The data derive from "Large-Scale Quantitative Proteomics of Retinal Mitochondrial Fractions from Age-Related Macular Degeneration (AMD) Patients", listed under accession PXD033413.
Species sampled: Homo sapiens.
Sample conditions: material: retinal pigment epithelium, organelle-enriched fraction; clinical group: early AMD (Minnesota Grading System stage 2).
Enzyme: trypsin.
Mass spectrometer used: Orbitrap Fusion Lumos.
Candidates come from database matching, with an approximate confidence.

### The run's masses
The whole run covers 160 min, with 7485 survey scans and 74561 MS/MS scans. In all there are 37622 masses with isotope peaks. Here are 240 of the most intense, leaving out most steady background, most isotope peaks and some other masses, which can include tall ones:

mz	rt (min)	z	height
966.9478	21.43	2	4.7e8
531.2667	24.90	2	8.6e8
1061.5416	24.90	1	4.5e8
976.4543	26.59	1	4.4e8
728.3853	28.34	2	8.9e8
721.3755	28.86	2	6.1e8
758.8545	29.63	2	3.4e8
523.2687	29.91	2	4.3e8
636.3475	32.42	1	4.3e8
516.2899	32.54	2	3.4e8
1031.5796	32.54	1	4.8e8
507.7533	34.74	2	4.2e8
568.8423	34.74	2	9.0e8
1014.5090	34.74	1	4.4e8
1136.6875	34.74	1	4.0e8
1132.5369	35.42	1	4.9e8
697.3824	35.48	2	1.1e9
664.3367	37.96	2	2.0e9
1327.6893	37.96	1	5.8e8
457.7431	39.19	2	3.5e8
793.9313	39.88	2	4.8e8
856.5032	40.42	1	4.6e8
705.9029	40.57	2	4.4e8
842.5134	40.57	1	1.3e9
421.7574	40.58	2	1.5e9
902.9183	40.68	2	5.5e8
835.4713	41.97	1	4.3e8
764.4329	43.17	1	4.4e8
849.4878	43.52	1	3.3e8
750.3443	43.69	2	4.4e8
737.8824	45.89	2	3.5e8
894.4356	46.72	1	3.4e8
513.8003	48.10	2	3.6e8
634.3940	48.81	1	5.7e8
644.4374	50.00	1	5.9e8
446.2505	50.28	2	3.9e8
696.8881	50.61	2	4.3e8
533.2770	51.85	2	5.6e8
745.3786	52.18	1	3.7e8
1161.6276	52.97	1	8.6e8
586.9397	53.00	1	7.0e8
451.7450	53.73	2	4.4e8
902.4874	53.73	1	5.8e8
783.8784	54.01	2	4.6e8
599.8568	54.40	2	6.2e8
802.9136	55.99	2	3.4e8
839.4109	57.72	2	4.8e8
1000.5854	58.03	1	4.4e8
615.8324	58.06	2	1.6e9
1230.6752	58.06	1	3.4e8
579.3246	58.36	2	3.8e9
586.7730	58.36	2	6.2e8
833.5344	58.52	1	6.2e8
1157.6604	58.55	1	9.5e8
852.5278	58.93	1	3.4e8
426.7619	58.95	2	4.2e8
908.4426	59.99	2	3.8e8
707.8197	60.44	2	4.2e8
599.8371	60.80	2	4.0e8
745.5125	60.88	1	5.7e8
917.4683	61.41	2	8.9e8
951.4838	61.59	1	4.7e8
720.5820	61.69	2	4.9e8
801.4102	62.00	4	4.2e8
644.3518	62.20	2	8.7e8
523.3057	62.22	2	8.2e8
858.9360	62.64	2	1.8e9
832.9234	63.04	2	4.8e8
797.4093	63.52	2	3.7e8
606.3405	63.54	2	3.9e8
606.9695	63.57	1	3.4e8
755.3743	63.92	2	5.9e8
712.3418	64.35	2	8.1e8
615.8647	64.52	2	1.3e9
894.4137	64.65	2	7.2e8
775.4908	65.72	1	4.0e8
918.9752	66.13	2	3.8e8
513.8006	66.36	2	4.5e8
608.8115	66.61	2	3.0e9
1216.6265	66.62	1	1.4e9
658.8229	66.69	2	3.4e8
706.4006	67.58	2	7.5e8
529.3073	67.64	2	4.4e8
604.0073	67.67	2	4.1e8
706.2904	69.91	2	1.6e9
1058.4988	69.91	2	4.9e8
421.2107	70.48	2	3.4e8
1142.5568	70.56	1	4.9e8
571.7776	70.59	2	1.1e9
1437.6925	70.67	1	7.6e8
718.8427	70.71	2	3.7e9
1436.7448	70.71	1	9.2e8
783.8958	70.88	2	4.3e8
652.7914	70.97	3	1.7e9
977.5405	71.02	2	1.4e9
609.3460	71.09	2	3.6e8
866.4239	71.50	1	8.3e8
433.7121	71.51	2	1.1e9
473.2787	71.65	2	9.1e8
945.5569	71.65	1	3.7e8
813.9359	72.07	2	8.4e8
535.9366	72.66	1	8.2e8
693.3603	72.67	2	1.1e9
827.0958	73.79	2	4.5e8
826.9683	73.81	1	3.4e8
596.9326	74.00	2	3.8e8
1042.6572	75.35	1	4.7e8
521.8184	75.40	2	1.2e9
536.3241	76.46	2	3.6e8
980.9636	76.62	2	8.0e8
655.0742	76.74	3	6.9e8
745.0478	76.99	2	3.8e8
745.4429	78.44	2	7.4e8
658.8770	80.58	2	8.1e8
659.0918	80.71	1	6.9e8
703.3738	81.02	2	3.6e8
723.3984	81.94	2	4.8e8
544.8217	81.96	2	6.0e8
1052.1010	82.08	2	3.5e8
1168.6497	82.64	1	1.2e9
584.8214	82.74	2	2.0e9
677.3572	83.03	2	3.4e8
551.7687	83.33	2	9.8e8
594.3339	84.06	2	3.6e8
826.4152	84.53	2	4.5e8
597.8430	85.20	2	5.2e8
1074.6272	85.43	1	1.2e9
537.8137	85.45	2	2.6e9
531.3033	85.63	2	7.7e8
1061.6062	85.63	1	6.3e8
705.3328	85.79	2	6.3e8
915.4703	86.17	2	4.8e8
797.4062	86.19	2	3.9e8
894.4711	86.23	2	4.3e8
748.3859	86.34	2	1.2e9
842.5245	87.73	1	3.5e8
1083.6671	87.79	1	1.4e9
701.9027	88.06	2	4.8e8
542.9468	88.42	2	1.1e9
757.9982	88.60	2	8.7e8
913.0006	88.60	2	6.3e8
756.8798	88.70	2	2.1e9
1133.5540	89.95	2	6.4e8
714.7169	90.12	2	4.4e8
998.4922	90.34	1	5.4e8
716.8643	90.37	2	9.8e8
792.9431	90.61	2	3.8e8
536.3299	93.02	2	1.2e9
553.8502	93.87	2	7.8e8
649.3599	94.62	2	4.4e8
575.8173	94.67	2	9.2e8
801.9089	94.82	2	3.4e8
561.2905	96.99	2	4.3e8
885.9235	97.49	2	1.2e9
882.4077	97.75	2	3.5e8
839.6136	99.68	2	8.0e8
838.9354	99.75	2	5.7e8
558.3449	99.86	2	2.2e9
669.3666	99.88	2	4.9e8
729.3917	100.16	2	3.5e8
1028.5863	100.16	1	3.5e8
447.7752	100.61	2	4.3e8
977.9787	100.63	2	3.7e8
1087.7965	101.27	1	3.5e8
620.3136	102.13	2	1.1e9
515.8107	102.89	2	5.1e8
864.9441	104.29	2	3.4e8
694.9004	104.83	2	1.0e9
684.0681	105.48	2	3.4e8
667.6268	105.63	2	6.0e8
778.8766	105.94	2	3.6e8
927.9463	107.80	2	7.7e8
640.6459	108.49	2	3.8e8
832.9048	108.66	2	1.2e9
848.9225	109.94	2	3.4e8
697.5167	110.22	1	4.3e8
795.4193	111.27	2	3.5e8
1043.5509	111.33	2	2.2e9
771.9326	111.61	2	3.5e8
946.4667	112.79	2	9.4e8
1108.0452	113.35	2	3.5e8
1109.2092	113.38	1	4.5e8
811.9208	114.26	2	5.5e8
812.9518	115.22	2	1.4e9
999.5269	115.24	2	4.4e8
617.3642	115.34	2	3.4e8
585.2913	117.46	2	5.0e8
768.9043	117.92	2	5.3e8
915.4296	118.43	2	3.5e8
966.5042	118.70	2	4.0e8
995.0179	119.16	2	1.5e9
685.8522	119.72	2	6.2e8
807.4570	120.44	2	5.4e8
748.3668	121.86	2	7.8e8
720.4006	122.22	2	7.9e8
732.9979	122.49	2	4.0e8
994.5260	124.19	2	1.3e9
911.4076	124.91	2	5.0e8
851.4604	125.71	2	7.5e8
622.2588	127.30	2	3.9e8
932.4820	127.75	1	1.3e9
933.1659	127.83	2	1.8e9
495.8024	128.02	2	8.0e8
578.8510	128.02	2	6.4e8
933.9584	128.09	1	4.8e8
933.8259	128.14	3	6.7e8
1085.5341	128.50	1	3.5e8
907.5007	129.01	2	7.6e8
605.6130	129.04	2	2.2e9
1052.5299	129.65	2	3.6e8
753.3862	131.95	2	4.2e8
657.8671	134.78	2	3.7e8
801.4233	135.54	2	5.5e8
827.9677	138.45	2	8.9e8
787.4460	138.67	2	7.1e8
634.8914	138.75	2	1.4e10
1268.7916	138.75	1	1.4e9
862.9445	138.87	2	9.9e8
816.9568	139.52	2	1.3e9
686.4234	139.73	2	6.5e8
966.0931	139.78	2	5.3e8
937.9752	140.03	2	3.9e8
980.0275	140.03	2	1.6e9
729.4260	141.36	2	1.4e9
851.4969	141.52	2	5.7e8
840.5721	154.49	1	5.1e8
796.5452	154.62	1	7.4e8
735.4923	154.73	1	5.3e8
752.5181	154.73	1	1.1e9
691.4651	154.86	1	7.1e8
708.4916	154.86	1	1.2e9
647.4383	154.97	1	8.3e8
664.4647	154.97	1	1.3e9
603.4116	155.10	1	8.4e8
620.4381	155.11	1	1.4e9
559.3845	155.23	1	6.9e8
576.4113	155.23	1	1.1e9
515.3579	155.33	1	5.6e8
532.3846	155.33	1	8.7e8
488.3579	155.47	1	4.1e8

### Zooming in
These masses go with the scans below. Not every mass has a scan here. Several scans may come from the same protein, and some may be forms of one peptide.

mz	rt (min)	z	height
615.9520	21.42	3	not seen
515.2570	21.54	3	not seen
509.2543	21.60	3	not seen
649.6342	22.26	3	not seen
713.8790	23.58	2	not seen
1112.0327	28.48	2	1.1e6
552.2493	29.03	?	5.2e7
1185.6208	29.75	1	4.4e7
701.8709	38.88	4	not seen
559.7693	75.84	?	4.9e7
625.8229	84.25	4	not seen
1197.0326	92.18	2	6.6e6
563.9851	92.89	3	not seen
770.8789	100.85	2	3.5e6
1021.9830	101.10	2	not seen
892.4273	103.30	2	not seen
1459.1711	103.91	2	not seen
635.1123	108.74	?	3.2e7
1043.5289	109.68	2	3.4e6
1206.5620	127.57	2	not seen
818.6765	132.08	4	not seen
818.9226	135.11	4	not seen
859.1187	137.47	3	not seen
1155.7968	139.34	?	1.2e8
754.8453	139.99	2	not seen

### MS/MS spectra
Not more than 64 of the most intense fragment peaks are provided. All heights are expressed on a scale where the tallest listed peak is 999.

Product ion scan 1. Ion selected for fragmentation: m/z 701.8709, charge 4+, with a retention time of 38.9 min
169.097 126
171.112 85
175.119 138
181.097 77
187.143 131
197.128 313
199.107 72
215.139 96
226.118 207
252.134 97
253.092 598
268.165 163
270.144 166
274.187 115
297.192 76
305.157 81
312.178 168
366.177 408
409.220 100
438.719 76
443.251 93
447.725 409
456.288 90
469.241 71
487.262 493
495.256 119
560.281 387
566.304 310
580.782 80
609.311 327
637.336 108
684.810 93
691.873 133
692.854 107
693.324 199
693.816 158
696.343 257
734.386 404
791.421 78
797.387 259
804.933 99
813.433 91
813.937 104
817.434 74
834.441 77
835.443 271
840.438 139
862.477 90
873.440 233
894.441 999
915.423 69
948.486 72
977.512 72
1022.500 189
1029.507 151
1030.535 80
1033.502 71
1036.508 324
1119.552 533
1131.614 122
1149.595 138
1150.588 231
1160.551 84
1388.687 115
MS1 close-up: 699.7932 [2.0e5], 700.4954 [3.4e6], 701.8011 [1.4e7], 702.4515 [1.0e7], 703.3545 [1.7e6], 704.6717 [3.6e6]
Peaks accounted for: 175.119: y1+; 312.178: y2+; 252.134: y6+++; 948.486: y8+; 813.433: y14++; 637.336: y17+++; 894.441: b7+; 447.725: b7++; 1022.500: b9+; 804.933: y14-NH3++; 438.719: b7-H2O++; 862.477: b15-H2O++; 813.937: y14++ isotope
Suggested sequence: RPPWEVEGARPRPGRNPPKQEGHR selected as M+1
P(correct): 70%
From: Transcriptional repressor NF-X1 (NFX1, Q12986), if the peptide is right

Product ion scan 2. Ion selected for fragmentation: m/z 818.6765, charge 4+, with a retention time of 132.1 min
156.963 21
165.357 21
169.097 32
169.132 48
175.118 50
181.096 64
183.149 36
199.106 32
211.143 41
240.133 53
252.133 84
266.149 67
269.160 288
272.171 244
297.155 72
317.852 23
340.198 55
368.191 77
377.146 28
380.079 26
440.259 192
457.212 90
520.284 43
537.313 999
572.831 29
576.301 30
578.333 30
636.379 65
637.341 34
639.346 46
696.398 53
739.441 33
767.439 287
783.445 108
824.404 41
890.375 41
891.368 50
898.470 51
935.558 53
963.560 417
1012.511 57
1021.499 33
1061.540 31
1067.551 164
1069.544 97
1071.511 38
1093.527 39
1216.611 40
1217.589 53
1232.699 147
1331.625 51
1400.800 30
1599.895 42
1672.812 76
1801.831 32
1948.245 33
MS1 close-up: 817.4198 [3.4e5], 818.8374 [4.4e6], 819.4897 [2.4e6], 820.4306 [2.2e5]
Peaks accounted for: 175.118: y1+; 272.171: y2+; 440.259: y4+; 537.313: y5+; 269.160: y5++; 636.379: y6+; 783.445: y7+; 898.470: y8+; 1012.511: y9+; 1069.544: y10+; 1216.611: y11+; 1331.625: y12+; 1672.812: y15+; 696.398: b8+; 767.439: b9+; 963.560: b11+; 1232.699: b14+; 1400.800: b16+; 1599.895: b19+; 520.284: y5-NH3+; 340.198: b8-NH3++; 572.831: b13-NH3++; 739.441: a9+; 935.558: a11+; 169.097: PA internal; 181.096: PT-H2O internal; 183.149: PL-CO internal; 199.106: PT internal; 211.143: PL internal; 240.133: PAA internal; 266.149: PPA internal; 297.155: PAAG internal; 368.191: PAAGA internal; 377.146: NDF internal; 457.212: PLMD internal
Suggested sequence: KPAAGLSAAPVPTAPAAGAPLMDFGNDFVPPAPR
P(correct): 99%
From: Reticulon-4 (RTN4, Q9NQC3)

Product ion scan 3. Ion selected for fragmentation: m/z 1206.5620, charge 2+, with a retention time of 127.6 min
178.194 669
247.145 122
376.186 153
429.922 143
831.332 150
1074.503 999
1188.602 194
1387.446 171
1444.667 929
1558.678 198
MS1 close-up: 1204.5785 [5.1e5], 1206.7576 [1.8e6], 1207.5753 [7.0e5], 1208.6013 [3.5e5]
Peaks accounted for: 1074.503: y10+; 1444.667: y13+; 247.145: b2+; 376.186: b3+
Suggested sequence: VFEYMALNPC(+57.02)IPLSGGC(+57.02)C(+57.02)VPK
P(correct): 60%
From: Mitochondrial potassium channel ATP-binding subunit (ABCB8, Q9NUT2), if the peptide is right

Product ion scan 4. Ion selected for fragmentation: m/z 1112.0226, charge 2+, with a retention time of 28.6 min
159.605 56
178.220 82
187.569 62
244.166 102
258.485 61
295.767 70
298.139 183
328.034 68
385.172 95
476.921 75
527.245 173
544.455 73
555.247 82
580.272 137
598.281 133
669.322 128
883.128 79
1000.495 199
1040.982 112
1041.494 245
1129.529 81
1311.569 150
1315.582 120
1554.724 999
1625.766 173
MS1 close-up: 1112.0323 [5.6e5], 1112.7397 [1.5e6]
Peaks accounted for: 244.166: y2+; 1000.495: y9+; 1129.529: y10+; 1315.582: y12+; 1554.724: y15+; 1625.766: y16+; 1040.982: y21++; 527.245: b6+; 598.281: b7+; 669.322: b8+; 580.272: b7-H2O+; 298.139: PAE internal; 385.172: PAES internal
Suggested sequence: AAPAESAAPAAGEEPSKEEGEPK
P(correct): 90%
From: Brain acid soluble protein 1 (BASP1, P80723)

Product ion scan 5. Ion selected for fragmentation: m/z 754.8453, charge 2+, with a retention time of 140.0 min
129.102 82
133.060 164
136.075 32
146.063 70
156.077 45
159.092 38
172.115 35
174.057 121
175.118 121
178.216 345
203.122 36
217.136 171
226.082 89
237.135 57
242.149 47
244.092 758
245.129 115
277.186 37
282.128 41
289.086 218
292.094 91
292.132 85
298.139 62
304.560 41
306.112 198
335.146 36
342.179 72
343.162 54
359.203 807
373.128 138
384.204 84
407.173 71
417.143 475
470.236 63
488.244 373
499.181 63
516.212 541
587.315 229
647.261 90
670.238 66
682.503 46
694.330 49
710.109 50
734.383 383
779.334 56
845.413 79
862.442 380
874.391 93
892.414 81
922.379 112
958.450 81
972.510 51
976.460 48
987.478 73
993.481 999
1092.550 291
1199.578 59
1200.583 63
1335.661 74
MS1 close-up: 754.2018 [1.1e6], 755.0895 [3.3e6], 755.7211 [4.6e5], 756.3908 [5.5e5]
Peaks accounted for: 175.118: y1+; 359.203: y3+; 488.244: y4+; 587.315: y5+; 734.383: y6+; 862.442: y7+; 993.481: y8+; 1092.550: y9+; 174.057: b1+; 289.086: b2+; 417.143: b3+; 516.212: b4+; 922.379: b7+; 342.179: y3-NH3+; 470.236: y4-H2O+; 845.413: y7-NH3+; 976.460: y8-NH3+; 499.181: b4-NH3+; 146.063: a1+; 244.092: DQ internal; 343.162: DQV internal; 407.173: MQF internal
Suggested sequence: (+42.01)-MDQVMQFVEPSR
P(correct): 99%
From: Protein transport protein Sec61 subunit gamma (SEC61G, P60059)

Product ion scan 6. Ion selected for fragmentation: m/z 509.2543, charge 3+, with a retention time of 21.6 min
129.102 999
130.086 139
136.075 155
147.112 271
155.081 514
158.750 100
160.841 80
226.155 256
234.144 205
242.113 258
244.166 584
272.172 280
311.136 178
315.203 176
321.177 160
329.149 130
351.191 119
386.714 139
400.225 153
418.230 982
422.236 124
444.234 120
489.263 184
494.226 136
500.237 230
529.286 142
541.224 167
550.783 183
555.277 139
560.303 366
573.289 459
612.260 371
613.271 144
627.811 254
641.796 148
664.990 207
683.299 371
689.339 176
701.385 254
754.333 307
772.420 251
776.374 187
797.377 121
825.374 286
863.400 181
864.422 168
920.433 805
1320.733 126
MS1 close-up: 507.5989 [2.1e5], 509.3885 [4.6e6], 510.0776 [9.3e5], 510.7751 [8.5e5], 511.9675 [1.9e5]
Peaks accounted for: 147.112: y1+; 244.166: y2+; 315.203: y3+; 573.289: y5+; 701.385: y6+; 351.191: y6++; 772.420: y7+; 386.714: y7++; 422.236: y8++; 550.783: y11++; 541.224: b5+; 612.260: b6+; 683.299: b7+; 754.333: b8+; 825.374: b9+; 641.796: b13++; 129.102: y1-H2O+; 130.086: y1-NH3+; 226.155: y2-H2O+; 555.277: y5-H2O+; 797.377: a9+; 329.149: DAAA internal
Suggested sequence: (-18.01)-EGEKDAAAAKEEAPK
P(correct): 70%
From: Brain acid soluble protein 1 (BASP1, P80723), if the peptide is right

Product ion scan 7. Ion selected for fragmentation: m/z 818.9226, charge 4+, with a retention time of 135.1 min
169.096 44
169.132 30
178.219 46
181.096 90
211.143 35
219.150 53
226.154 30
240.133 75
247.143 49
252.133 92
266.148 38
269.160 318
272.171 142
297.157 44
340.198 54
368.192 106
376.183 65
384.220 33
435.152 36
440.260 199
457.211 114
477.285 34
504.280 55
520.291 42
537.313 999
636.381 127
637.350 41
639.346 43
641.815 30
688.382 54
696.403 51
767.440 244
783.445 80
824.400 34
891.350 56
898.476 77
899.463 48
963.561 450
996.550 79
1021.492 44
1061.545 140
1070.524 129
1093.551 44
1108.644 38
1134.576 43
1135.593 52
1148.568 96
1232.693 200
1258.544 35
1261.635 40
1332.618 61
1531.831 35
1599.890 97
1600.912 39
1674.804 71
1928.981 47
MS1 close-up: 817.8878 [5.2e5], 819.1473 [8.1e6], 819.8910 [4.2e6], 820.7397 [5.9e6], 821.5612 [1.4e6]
Peaks accounted for: 272.171: y2+; 440.260: y4+; 537.313: y5+; 269.160: y5++; 636.381: y6+; 783.445: y7+; 898.476: y8+; 1070.524: y10+; 1332.618: y12+; 226.154: b2+; 696.403: b8+; 767.440: b9+; 384.220: b9++; 963.561: b11+; 1232.693: b14+; 1599.890: b19+; 520.291: y5-NH3+; 169.096: PA internal; 211.143: PL internal; 219.150: FV-CO internal; 240.133: PAA internal; 247.143: FV internal; 266.148: PPA internal; 297.157: PAAG internal; 368.192: PAAGA internal; 435.152: DFGN(+0.98) internal; 457.211: PLMD internal
Suggested sequence: KPAAGLSAAPVPTAPAAGAPLMDFGN(+0.98)DFVPPAPR
P(correct): 40%
From: Reticulon-4 (RTN4, Q9NQC3), if the peptide is right

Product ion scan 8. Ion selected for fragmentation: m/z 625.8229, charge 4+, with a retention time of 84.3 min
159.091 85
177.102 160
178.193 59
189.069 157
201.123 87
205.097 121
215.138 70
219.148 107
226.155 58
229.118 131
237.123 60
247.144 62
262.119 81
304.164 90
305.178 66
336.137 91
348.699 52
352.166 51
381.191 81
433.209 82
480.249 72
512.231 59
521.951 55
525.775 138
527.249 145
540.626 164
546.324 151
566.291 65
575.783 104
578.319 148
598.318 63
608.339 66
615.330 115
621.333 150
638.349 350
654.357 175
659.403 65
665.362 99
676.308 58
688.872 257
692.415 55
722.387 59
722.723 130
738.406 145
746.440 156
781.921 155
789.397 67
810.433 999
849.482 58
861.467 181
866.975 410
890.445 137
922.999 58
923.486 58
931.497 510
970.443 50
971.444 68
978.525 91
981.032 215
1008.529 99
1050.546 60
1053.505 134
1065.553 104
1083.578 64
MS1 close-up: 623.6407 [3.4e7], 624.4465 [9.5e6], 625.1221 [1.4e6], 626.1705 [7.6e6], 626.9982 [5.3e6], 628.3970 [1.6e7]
Peaks accounted for: 348.699: y6++; 1050.546: y9+; 525.775: y9++; 638.349: y11++; 688.872: y12++; 738.406: y13++; 781.921: y14++; 810.433: y15++; 540.626: y15+++; 866.975: y16++; 578.319: y16+++; 931.497: y17++; 621.333: y17+++; 981.032: y18++; 654.357: y18+++; 722.387: y20+++; 189.069: b2+; 336.137: b3+; 177.102: GF-CO internal; 201.123: VT internal; 205.097: GF internal; 219.148: FV-CO internal; 226.155: PK internal; 229.118: VE internal; 247.144: FV internal; 262.119: GFG internal; 304.164: GFV internal; 352.166: FGF internal; 433.209: GFVE internal; 722.723: y20+++ isotope
Suggested sequence: MGFGFVEIGSVTPKPQEGNPRPR
P(correct): 99%
From: Dihydroorotate dehydrogenase (quinone), mitochondrial (DHODH, Q02127)

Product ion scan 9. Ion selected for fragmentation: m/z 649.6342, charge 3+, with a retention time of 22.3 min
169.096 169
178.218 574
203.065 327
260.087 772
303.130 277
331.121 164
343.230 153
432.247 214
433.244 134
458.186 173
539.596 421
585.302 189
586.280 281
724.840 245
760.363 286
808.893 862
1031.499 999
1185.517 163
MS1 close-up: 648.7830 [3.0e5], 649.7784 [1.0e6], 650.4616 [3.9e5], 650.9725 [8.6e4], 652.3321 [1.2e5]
Peaks accounted for: no ion series assigned
Suggested sequence: none found

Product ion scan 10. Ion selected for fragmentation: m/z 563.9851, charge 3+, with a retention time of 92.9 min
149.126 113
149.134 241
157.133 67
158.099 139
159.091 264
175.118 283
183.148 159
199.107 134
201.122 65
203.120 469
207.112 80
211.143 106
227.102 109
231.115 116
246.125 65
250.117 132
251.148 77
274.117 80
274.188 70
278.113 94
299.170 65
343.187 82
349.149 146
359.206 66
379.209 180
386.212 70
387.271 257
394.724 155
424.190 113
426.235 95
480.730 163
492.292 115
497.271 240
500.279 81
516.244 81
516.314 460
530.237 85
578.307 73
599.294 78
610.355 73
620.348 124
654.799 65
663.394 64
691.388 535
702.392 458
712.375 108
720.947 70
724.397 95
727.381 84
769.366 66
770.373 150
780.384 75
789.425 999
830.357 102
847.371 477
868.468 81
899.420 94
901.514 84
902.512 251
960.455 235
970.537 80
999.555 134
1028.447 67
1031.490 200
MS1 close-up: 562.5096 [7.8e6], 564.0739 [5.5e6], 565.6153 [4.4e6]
Peaks accounted for: 175.118: y1+; 274.188: y2+; 387.271: y3+; 516.314: y4+; 702.392: y5+; 789.425: y6+; 902.512: y7+; 999.555: y8+; 500.279: y8++; 379.209: b3+; 492.292: b4+; 620.348: b5+; 691.388: b6+; 394.724: b7++; 901.514: b8+; 343.187: y5-NH3++; 386.212: b7-NH3++; 970.537: b9-H2O+; 663.394: a6+; 183.148: PL-CO internal; 201.122: LS internal; 211.143: PL internal; 246.125: SW-CO internal; 251.148: HI internal; 274.117: SW internal; 516.244: LSWE internal; 159.091: Imm-W
Suggested sequence: LQHIQAPLSWELVR
P(correct): 99%
From: Thiol S-methyltransferase TMT1A (TMT1A, Q9H8H3)

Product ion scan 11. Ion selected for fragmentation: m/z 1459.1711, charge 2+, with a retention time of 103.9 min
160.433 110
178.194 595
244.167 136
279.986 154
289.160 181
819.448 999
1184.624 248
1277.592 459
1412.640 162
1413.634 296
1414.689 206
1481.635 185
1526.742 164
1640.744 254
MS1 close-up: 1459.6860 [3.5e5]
Peaks accounted for: 244.167: y2+; 819.448: y7+; 1277.592: y11+; 1412.640: b13+; 1640.744: b15+
Suggested sequence: VGHMSSVELDDELLDPDMDPPHPFPK
P(correct): 60%
From: H(+)/Cl(-) exchange transporter 7 (CLCN7, P51798), if the peptide is right

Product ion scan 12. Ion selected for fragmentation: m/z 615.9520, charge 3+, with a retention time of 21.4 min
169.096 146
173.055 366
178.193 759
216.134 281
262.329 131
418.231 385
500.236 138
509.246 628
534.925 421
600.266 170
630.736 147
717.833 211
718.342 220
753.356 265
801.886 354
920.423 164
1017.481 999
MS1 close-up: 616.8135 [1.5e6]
Peaks accounted for: 418.231: y4+; 920.423: y10+; 1017.481: y11+; 509.246: y11++; 717.833: y15++; 753.356: y16++; 801.886: y17++; 534.925: y17+++; 173.055: b2+; 216.134: y2-H2O+; 500.236: y11-H2O++; 169.096: AP internal
Suggested sequence: DGAPASDSKPGSSEAAPSSK
P(correct): 90%
From: Brain acid soluble protein 1 (BASP1, P80723)

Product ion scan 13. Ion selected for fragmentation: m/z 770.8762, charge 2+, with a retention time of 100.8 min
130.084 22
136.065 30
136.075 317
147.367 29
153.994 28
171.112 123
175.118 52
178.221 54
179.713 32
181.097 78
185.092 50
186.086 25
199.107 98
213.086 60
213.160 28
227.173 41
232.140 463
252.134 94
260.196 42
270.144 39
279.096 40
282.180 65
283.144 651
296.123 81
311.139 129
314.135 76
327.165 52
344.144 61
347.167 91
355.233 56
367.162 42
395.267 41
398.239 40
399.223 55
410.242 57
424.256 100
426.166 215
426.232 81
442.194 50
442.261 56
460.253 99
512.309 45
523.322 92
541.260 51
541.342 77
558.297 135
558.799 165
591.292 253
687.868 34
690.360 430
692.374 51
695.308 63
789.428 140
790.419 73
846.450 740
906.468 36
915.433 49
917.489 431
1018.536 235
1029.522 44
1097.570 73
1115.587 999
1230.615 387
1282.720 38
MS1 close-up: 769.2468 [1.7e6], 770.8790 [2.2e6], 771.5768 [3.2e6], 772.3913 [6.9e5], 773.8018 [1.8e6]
Peaks accounted for: 175.118: y1+; 232.140: y2+; 347.167: y3+; 460.253: y4+; 591.292: y5+; 690.360: y6+; 789.428: y7+; 846.450: y8+; 917.489: y9+; 1018.536: y10+; 1115.587: y11+; 558.297: y11++; 1230.615: y12+; 311.139: b2+; 426.166: b3+; 695.308: b6+; 1097.570: y11-H2O+; 283.144: a2+; 171.112: PT-CO internal; 181.097: PT-H2O internal; 185.092: DP-CO internal; 199.107: PT internal; 213.086: DP internal; 252.134: PTA-H2O internal; 270.144: PTA internal; 279.096: YD internal; 296.123: DPT-H2O internal; 314.135: DPT internal; 327.165: PTAG internal; 426.232: PTAGV internal; 136.075: Imm-Y; 558.799: y11++ isotope
Suggested sequence: FYDPTAGVVMLDGR
P(correct): 99%
From: Mitochondrial potassium channel ATP-binding subunit (ABCB8, Q9NUT2)

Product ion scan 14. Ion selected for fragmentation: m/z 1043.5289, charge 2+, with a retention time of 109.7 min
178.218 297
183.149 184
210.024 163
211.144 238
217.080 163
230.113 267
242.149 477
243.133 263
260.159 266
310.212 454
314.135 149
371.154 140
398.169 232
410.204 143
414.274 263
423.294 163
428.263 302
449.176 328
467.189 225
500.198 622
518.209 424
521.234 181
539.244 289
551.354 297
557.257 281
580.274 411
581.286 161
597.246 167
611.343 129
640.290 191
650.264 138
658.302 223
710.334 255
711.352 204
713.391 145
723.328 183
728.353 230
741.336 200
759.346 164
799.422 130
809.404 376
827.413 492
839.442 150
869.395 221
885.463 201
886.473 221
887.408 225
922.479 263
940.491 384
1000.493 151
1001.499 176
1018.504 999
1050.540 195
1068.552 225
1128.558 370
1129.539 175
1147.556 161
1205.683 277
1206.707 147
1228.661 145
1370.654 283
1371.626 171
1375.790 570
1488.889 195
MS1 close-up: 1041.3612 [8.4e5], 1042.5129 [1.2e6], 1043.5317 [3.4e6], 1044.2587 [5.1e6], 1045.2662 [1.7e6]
Peaks accounted for: 260.159: y2+; 1018.504: y10+; 518.209: b5+; 728.353: b7+; 827.413: b8+; 940.491: b9+; 1068.552: b10+; 242.149: y2-H2O+; 243.133: y2-NH3+; 1000.493: y10-H2O+; 1128.558: y11-H2O+; 1129.539: y11-NH3+; 500.198: b5-H2O+; 597.246: b6-H2O+; 710.334: b7-H2O+; 809.404: b8-H2O+; 922.479: b9-H2O+; 1050.540: b10-H2O+; 799.422: a8+; 230.113: ASA internal; 310.212: PIV internal; 314.135: DTP internal; 423.294: PIVI internal; 551.354: PIVIQ internal; 557.257: PASATE internal; 1001.499: y10-H2O+ isotope
Suggested sequence: EATDTPIVIQPASATETTQL
P(correct): 90%
From: DnaJ homolog subfamily C member 5 (DNAJC5, Q9H3Z4)

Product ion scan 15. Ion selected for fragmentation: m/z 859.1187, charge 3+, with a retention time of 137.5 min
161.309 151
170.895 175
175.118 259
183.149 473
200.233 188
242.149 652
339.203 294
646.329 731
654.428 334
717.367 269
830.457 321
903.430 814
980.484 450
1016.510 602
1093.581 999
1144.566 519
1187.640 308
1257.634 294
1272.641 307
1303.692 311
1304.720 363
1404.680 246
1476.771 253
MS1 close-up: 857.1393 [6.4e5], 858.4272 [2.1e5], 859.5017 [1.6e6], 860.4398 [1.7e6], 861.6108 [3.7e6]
Peaks accounted for: 175.118: y1+; 646.329: y5+; 903.430: y7+; 1016.510: y8+; 1144.566: y9+; 1272.641: y10+; 980.484: b9+; 1093.581: b10+; 242.149: IQ internal; 339.203: PIQ internal
Suggested sequence: GIVQNLHSMLPIQQLQEWGVER
P(correct): 90%
From: Sedoheptulokinase (SHPK, Q9UHJ6)

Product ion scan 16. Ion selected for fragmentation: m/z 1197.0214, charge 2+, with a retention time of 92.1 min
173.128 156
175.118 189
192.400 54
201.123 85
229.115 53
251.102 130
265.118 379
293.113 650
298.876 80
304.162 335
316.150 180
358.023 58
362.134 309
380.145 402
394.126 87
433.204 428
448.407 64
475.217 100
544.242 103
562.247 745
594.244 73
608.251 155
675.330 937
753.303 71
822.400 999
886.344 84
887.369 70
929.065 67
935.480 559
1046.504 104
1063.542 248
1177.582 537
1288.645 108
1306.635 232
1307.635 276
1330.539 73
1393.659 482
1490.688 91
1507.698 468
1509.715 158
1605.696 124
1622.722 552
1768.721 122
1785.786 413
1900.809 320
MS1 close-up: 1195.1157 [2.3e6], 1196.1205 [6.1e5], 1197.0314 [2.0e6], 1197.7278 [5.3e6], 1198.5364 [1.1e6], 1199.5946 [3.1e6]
Peaks accounted for: 175.118: y1+; 304.162: y2+; 433.204: y3+; 562.247: y4+; 675.330: y5+; 822.400: y6+; 935.480: y7+; 1063.542: y8+; 1177.582: y9+; 1306.635: y10+; 1393.659: y11+; 1507.698: y12+; 1622.722: y13+; 1785.786: y14+; 1900.809: y15+; 293.113: b2+; 380.145: b3+; 608.251: b5+; 886.344: b7+; 544.242: y4-H2O+; 1046.504: y8-NH3+; 1490.688: y12-NH3+; 1605.696: y13-NH3+; 362.134: b3-H2O+; 475.217: b4-H2O+; 753.303: b6-H2O+; 265.118: a2+; 173.128: SL-CO internal; 201.123: SL internal; 316.150: SLD internal; 394.126: DYD internal; 1307.635: y10+ isotope
Suggested sequence: YESLDYDNSENQLFLEEER
P(correct): 99%
From: H(+)/Cl(-) exchange transporter 7 (CLCN7, P51798)

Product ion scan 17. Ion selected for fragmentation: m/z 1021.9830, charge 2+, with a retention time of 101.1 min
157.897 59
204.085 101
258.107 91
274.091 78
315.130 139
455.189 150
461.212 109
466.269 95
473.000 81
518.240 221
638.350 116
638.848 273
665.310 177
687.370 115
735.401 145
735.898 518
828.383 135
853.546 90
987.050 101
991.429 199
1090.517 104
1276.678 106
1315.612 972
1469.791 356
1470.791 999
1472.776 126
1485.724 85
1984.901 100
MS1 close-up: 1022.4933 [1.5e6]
Peaks accounted for: 461.212: y4+; 518.240: y5+; 665.310: y6+; 828.383: y7+; 991.429: y8+; 1090.517: y9+; 1315.612: y11+; 1485.724: y13+
Suggested sequence: QLGSGDGIPQVYYFGPC(+57.02)GK
P(correct): 90%
From: Casein kinase I isoform gamma-3 (CSNK1G3, Q9Y6M4)

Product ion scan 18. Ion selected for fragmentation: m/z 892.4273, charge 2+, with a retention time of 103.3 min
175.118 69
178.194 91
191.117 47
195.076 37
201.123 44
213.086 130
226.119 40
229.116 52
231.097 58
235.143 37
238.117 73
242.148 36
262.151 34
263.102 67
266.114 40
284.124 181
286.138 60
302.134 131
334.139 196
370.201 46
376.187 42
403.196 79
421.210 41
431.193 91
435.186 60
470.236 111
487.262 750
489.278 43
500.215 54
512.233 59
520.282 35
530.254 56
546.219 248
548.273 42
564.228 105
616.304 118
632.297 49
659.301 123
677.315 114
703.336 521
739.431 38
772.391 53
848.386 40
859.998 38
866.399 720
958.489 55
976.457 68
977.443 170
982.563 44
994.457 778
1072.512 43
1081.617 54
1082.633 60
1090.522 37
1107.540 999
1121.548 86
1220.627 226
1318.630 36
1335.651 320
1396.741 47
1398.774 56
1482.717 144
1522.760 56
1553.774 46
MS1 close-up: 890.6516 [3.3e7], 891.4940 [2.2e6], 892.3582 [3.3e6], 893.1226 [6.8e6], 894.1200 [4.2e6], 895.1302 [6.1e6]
Peaks accounted for: 175.118: y1+; 262.151: y2+; 487.262: y4+; 616.304: y5+; 703.336: y6+; 866.399: y7+; 994.457: y8+; 1107.540: y9+; 1220.627: y10+; 1335.651: y11+; 1482.717: y12+; 231.097: b2+; 302.134: b3+; 564.228: b5+; 677.315: b6+; 470.236: y4-NH3+; 848.386: y7-H2O+; 1090.522: y9-NH3+; 1318.630: y11-NH3+; 213.086: b2-H2O+; 284.124: b3-H2O+; 431.193: b4-H2O+; 546.219: b5-H2O+; 659.301: b6-H2O+; 772.391: b7-H2O+; 201.123: DI-CO internal; 226.119: PQ internal; 229.116: DI internal; 242.148: LQ internal; 263.102: FD internal; 334.139: AFD internal; 376.187: FDI internal; 435.186: TAFD internal
Suggested sequence: ETAFDILQYSEPQSR
P(correct): 99%
From: Lactosylceramide alpha-2,3-sialyltransferase (ST3GAL5, Q9UNP4)

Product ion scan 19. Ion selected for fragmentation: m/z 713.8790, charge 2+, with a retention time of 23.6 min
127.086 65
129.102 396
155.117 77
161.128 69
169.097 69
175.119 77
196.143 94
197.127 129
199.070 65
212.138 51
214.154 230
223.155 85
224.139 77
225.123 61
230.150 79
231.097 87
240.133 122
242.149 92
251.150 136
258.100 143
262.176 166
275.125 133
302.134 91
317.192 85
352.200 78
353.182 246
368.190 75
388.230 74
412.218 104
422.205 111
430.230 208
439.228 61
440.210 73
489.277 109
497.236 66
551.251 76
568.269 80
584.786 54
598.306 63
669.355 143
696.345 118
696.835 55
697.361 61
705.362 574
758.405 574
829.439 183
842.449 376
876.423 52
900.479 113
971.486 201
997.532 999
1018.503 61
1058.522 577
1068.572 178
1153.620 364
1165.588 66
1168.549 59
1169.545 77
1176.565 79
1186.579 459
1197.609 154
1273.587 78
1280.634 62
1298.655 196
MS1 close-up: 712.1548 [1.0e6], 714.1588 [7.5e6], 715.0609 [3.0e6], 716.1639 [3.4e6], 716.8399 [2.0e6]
Peaks accounted for: no ion series assigned
Suggested sequence: no peptide assigned

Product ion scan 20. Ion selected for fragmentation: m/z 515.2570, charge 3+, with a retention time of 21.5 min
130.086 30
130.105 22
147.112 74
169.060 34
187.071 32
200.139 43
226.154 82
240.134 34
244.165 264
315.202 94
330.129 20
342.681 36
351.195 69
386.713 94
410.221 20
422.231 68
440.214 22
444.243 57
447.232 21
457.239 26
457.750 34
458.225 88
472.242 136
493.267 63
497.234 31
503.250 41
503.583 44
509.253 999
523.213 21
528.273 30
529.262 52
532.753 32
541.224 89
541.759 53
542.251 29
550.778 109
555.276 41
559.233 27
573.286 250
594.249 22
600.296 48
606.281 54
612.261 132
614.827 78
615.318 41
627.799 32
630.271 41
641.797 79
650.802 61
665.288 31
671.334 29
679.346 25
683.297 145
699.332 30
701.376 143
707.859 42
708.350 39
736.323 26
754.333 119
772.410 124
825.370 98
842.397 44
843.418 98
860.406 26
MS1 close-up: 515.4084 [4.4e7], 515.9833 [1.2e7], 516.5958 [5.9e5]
Peaks accounted for: 147.112: y1+; 244.165: y2+; 315.202: y3+; 444.243: y4+; 573.286: y5+; 701.376: y6+; 351.195: y6++; 772.410: y7+; 386.713: y7++; 422.231: y8++; 457.750: y9++; 493.267: y10++; 550.778: y11++; 614.827: y12++; 410.221: y12+++; 679.346: y13++; 707.859: y14++; 472.242: y14+++; 187.071: b2+; 559.233: b5+; 630.271: b6+; 650.802: b13++; 699.332: b14++; 130.086: y1-NH3+; 226.154: y2-H2O+; 555.276: y5-H2O+; 342.681: y6-NH3++; 169.060: b2-H2O+; 541.224: b5-H2O+; 612.261: b6-H2O+; 683.297: b7-H2O+; 754.333: b8-H2O+; 825.370: b9-H2O+; 541.759: b11-H2O++; 542.251: b11-NH3++; 606.281: b12-H2O++; 641.797: b13-H2O++; 509.253: precursor-H2O+++; 200.139: AK internal; 330.129: EEA internal; 458.225: AKEE internal
Suggested sequence: EGEKDAAAAKEEAPK
P(correct): 99%
From: Brain acid soluble protein 1 (BASP1, P80723)

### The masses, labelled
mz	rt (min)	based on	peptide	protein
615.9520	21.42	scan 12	DGAPASDSKPGSSEAAPSSK	BASP1
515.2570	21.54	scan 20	EGEKDAAAAKEEAPK	BASP1
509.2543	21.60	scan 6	(-18.01)-EGEKDAAAAKEEAPK (uncertain)	BASP1, if the peptide is right
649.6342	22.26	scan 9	unknown	-
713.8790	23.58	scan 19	unknown	-
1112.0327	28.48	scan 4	AAPAESAAPAAGEEPSKEEGEPK	BASP1
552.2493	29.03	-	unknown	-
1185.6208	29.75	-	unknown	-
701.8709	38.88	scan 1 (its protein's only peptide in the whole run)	RPPWEVEGARPRPGRNPPKQEGHR selected as M+1 (uncertain)	NFX1, if the peptide is right (rests on one peptide)
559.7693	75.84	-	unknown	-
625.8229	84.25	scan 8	MGFGFVEIGSVTPKPQEGNPRPR	DHODH
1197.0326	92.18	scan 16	YESLDYDNSENQLFLEEER	CLCN7
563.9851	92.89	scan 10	LQHIQAPLSWELVR	TMT1A
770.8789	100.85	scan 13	FYDPTAGVVMLDGR	ABCB8
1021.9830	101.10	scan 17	QLGSGDGIPQVYYFGPC(+57.02)GK	CSNK1G3
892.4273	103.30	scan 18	ETAFDILQYSEPQSR	ST3GAL5
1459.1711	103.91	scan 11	VGHMSSVELDDELLDPDMDPPHPFPK (uncertain)	CLCN7, if the peptide is right
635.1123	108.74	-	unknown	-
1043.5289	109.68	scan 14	EATDTPIVIQPASATETTQL	DNAJC5
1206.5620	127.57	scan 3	VFEYMALNPC(+57.02)IPLSGGC(+57.02)C(+57.02)VPK (uncertain)	ABCB8, if the peptide is right
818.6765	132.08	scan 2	KPAAGLSAAPVPTAPAAGAPLMDFGNDFVPPAPR	RTN4
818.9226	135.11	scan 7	KPAAGLSAAPVPTAPAAGAPLMDFGN(+0.98)DFVPPAPR (only a guess)	RTN4, if the peptide is right
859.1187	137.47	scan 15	GIVQNLHSMLPIQQLQEWGVER	SHPK
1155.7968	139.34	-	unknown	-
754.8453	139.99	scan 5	(+42.01)-MDQVMQFVEPSR	SEC61G

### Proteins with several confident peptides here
- Scans 4, 12 and 20: 3 peptides of Brain acid soluble protein 1 (BASP1, P80723). These scans cover residues 70-84, 127-149 and 165-184 of its 227 residues. Scan 6 may belong here too.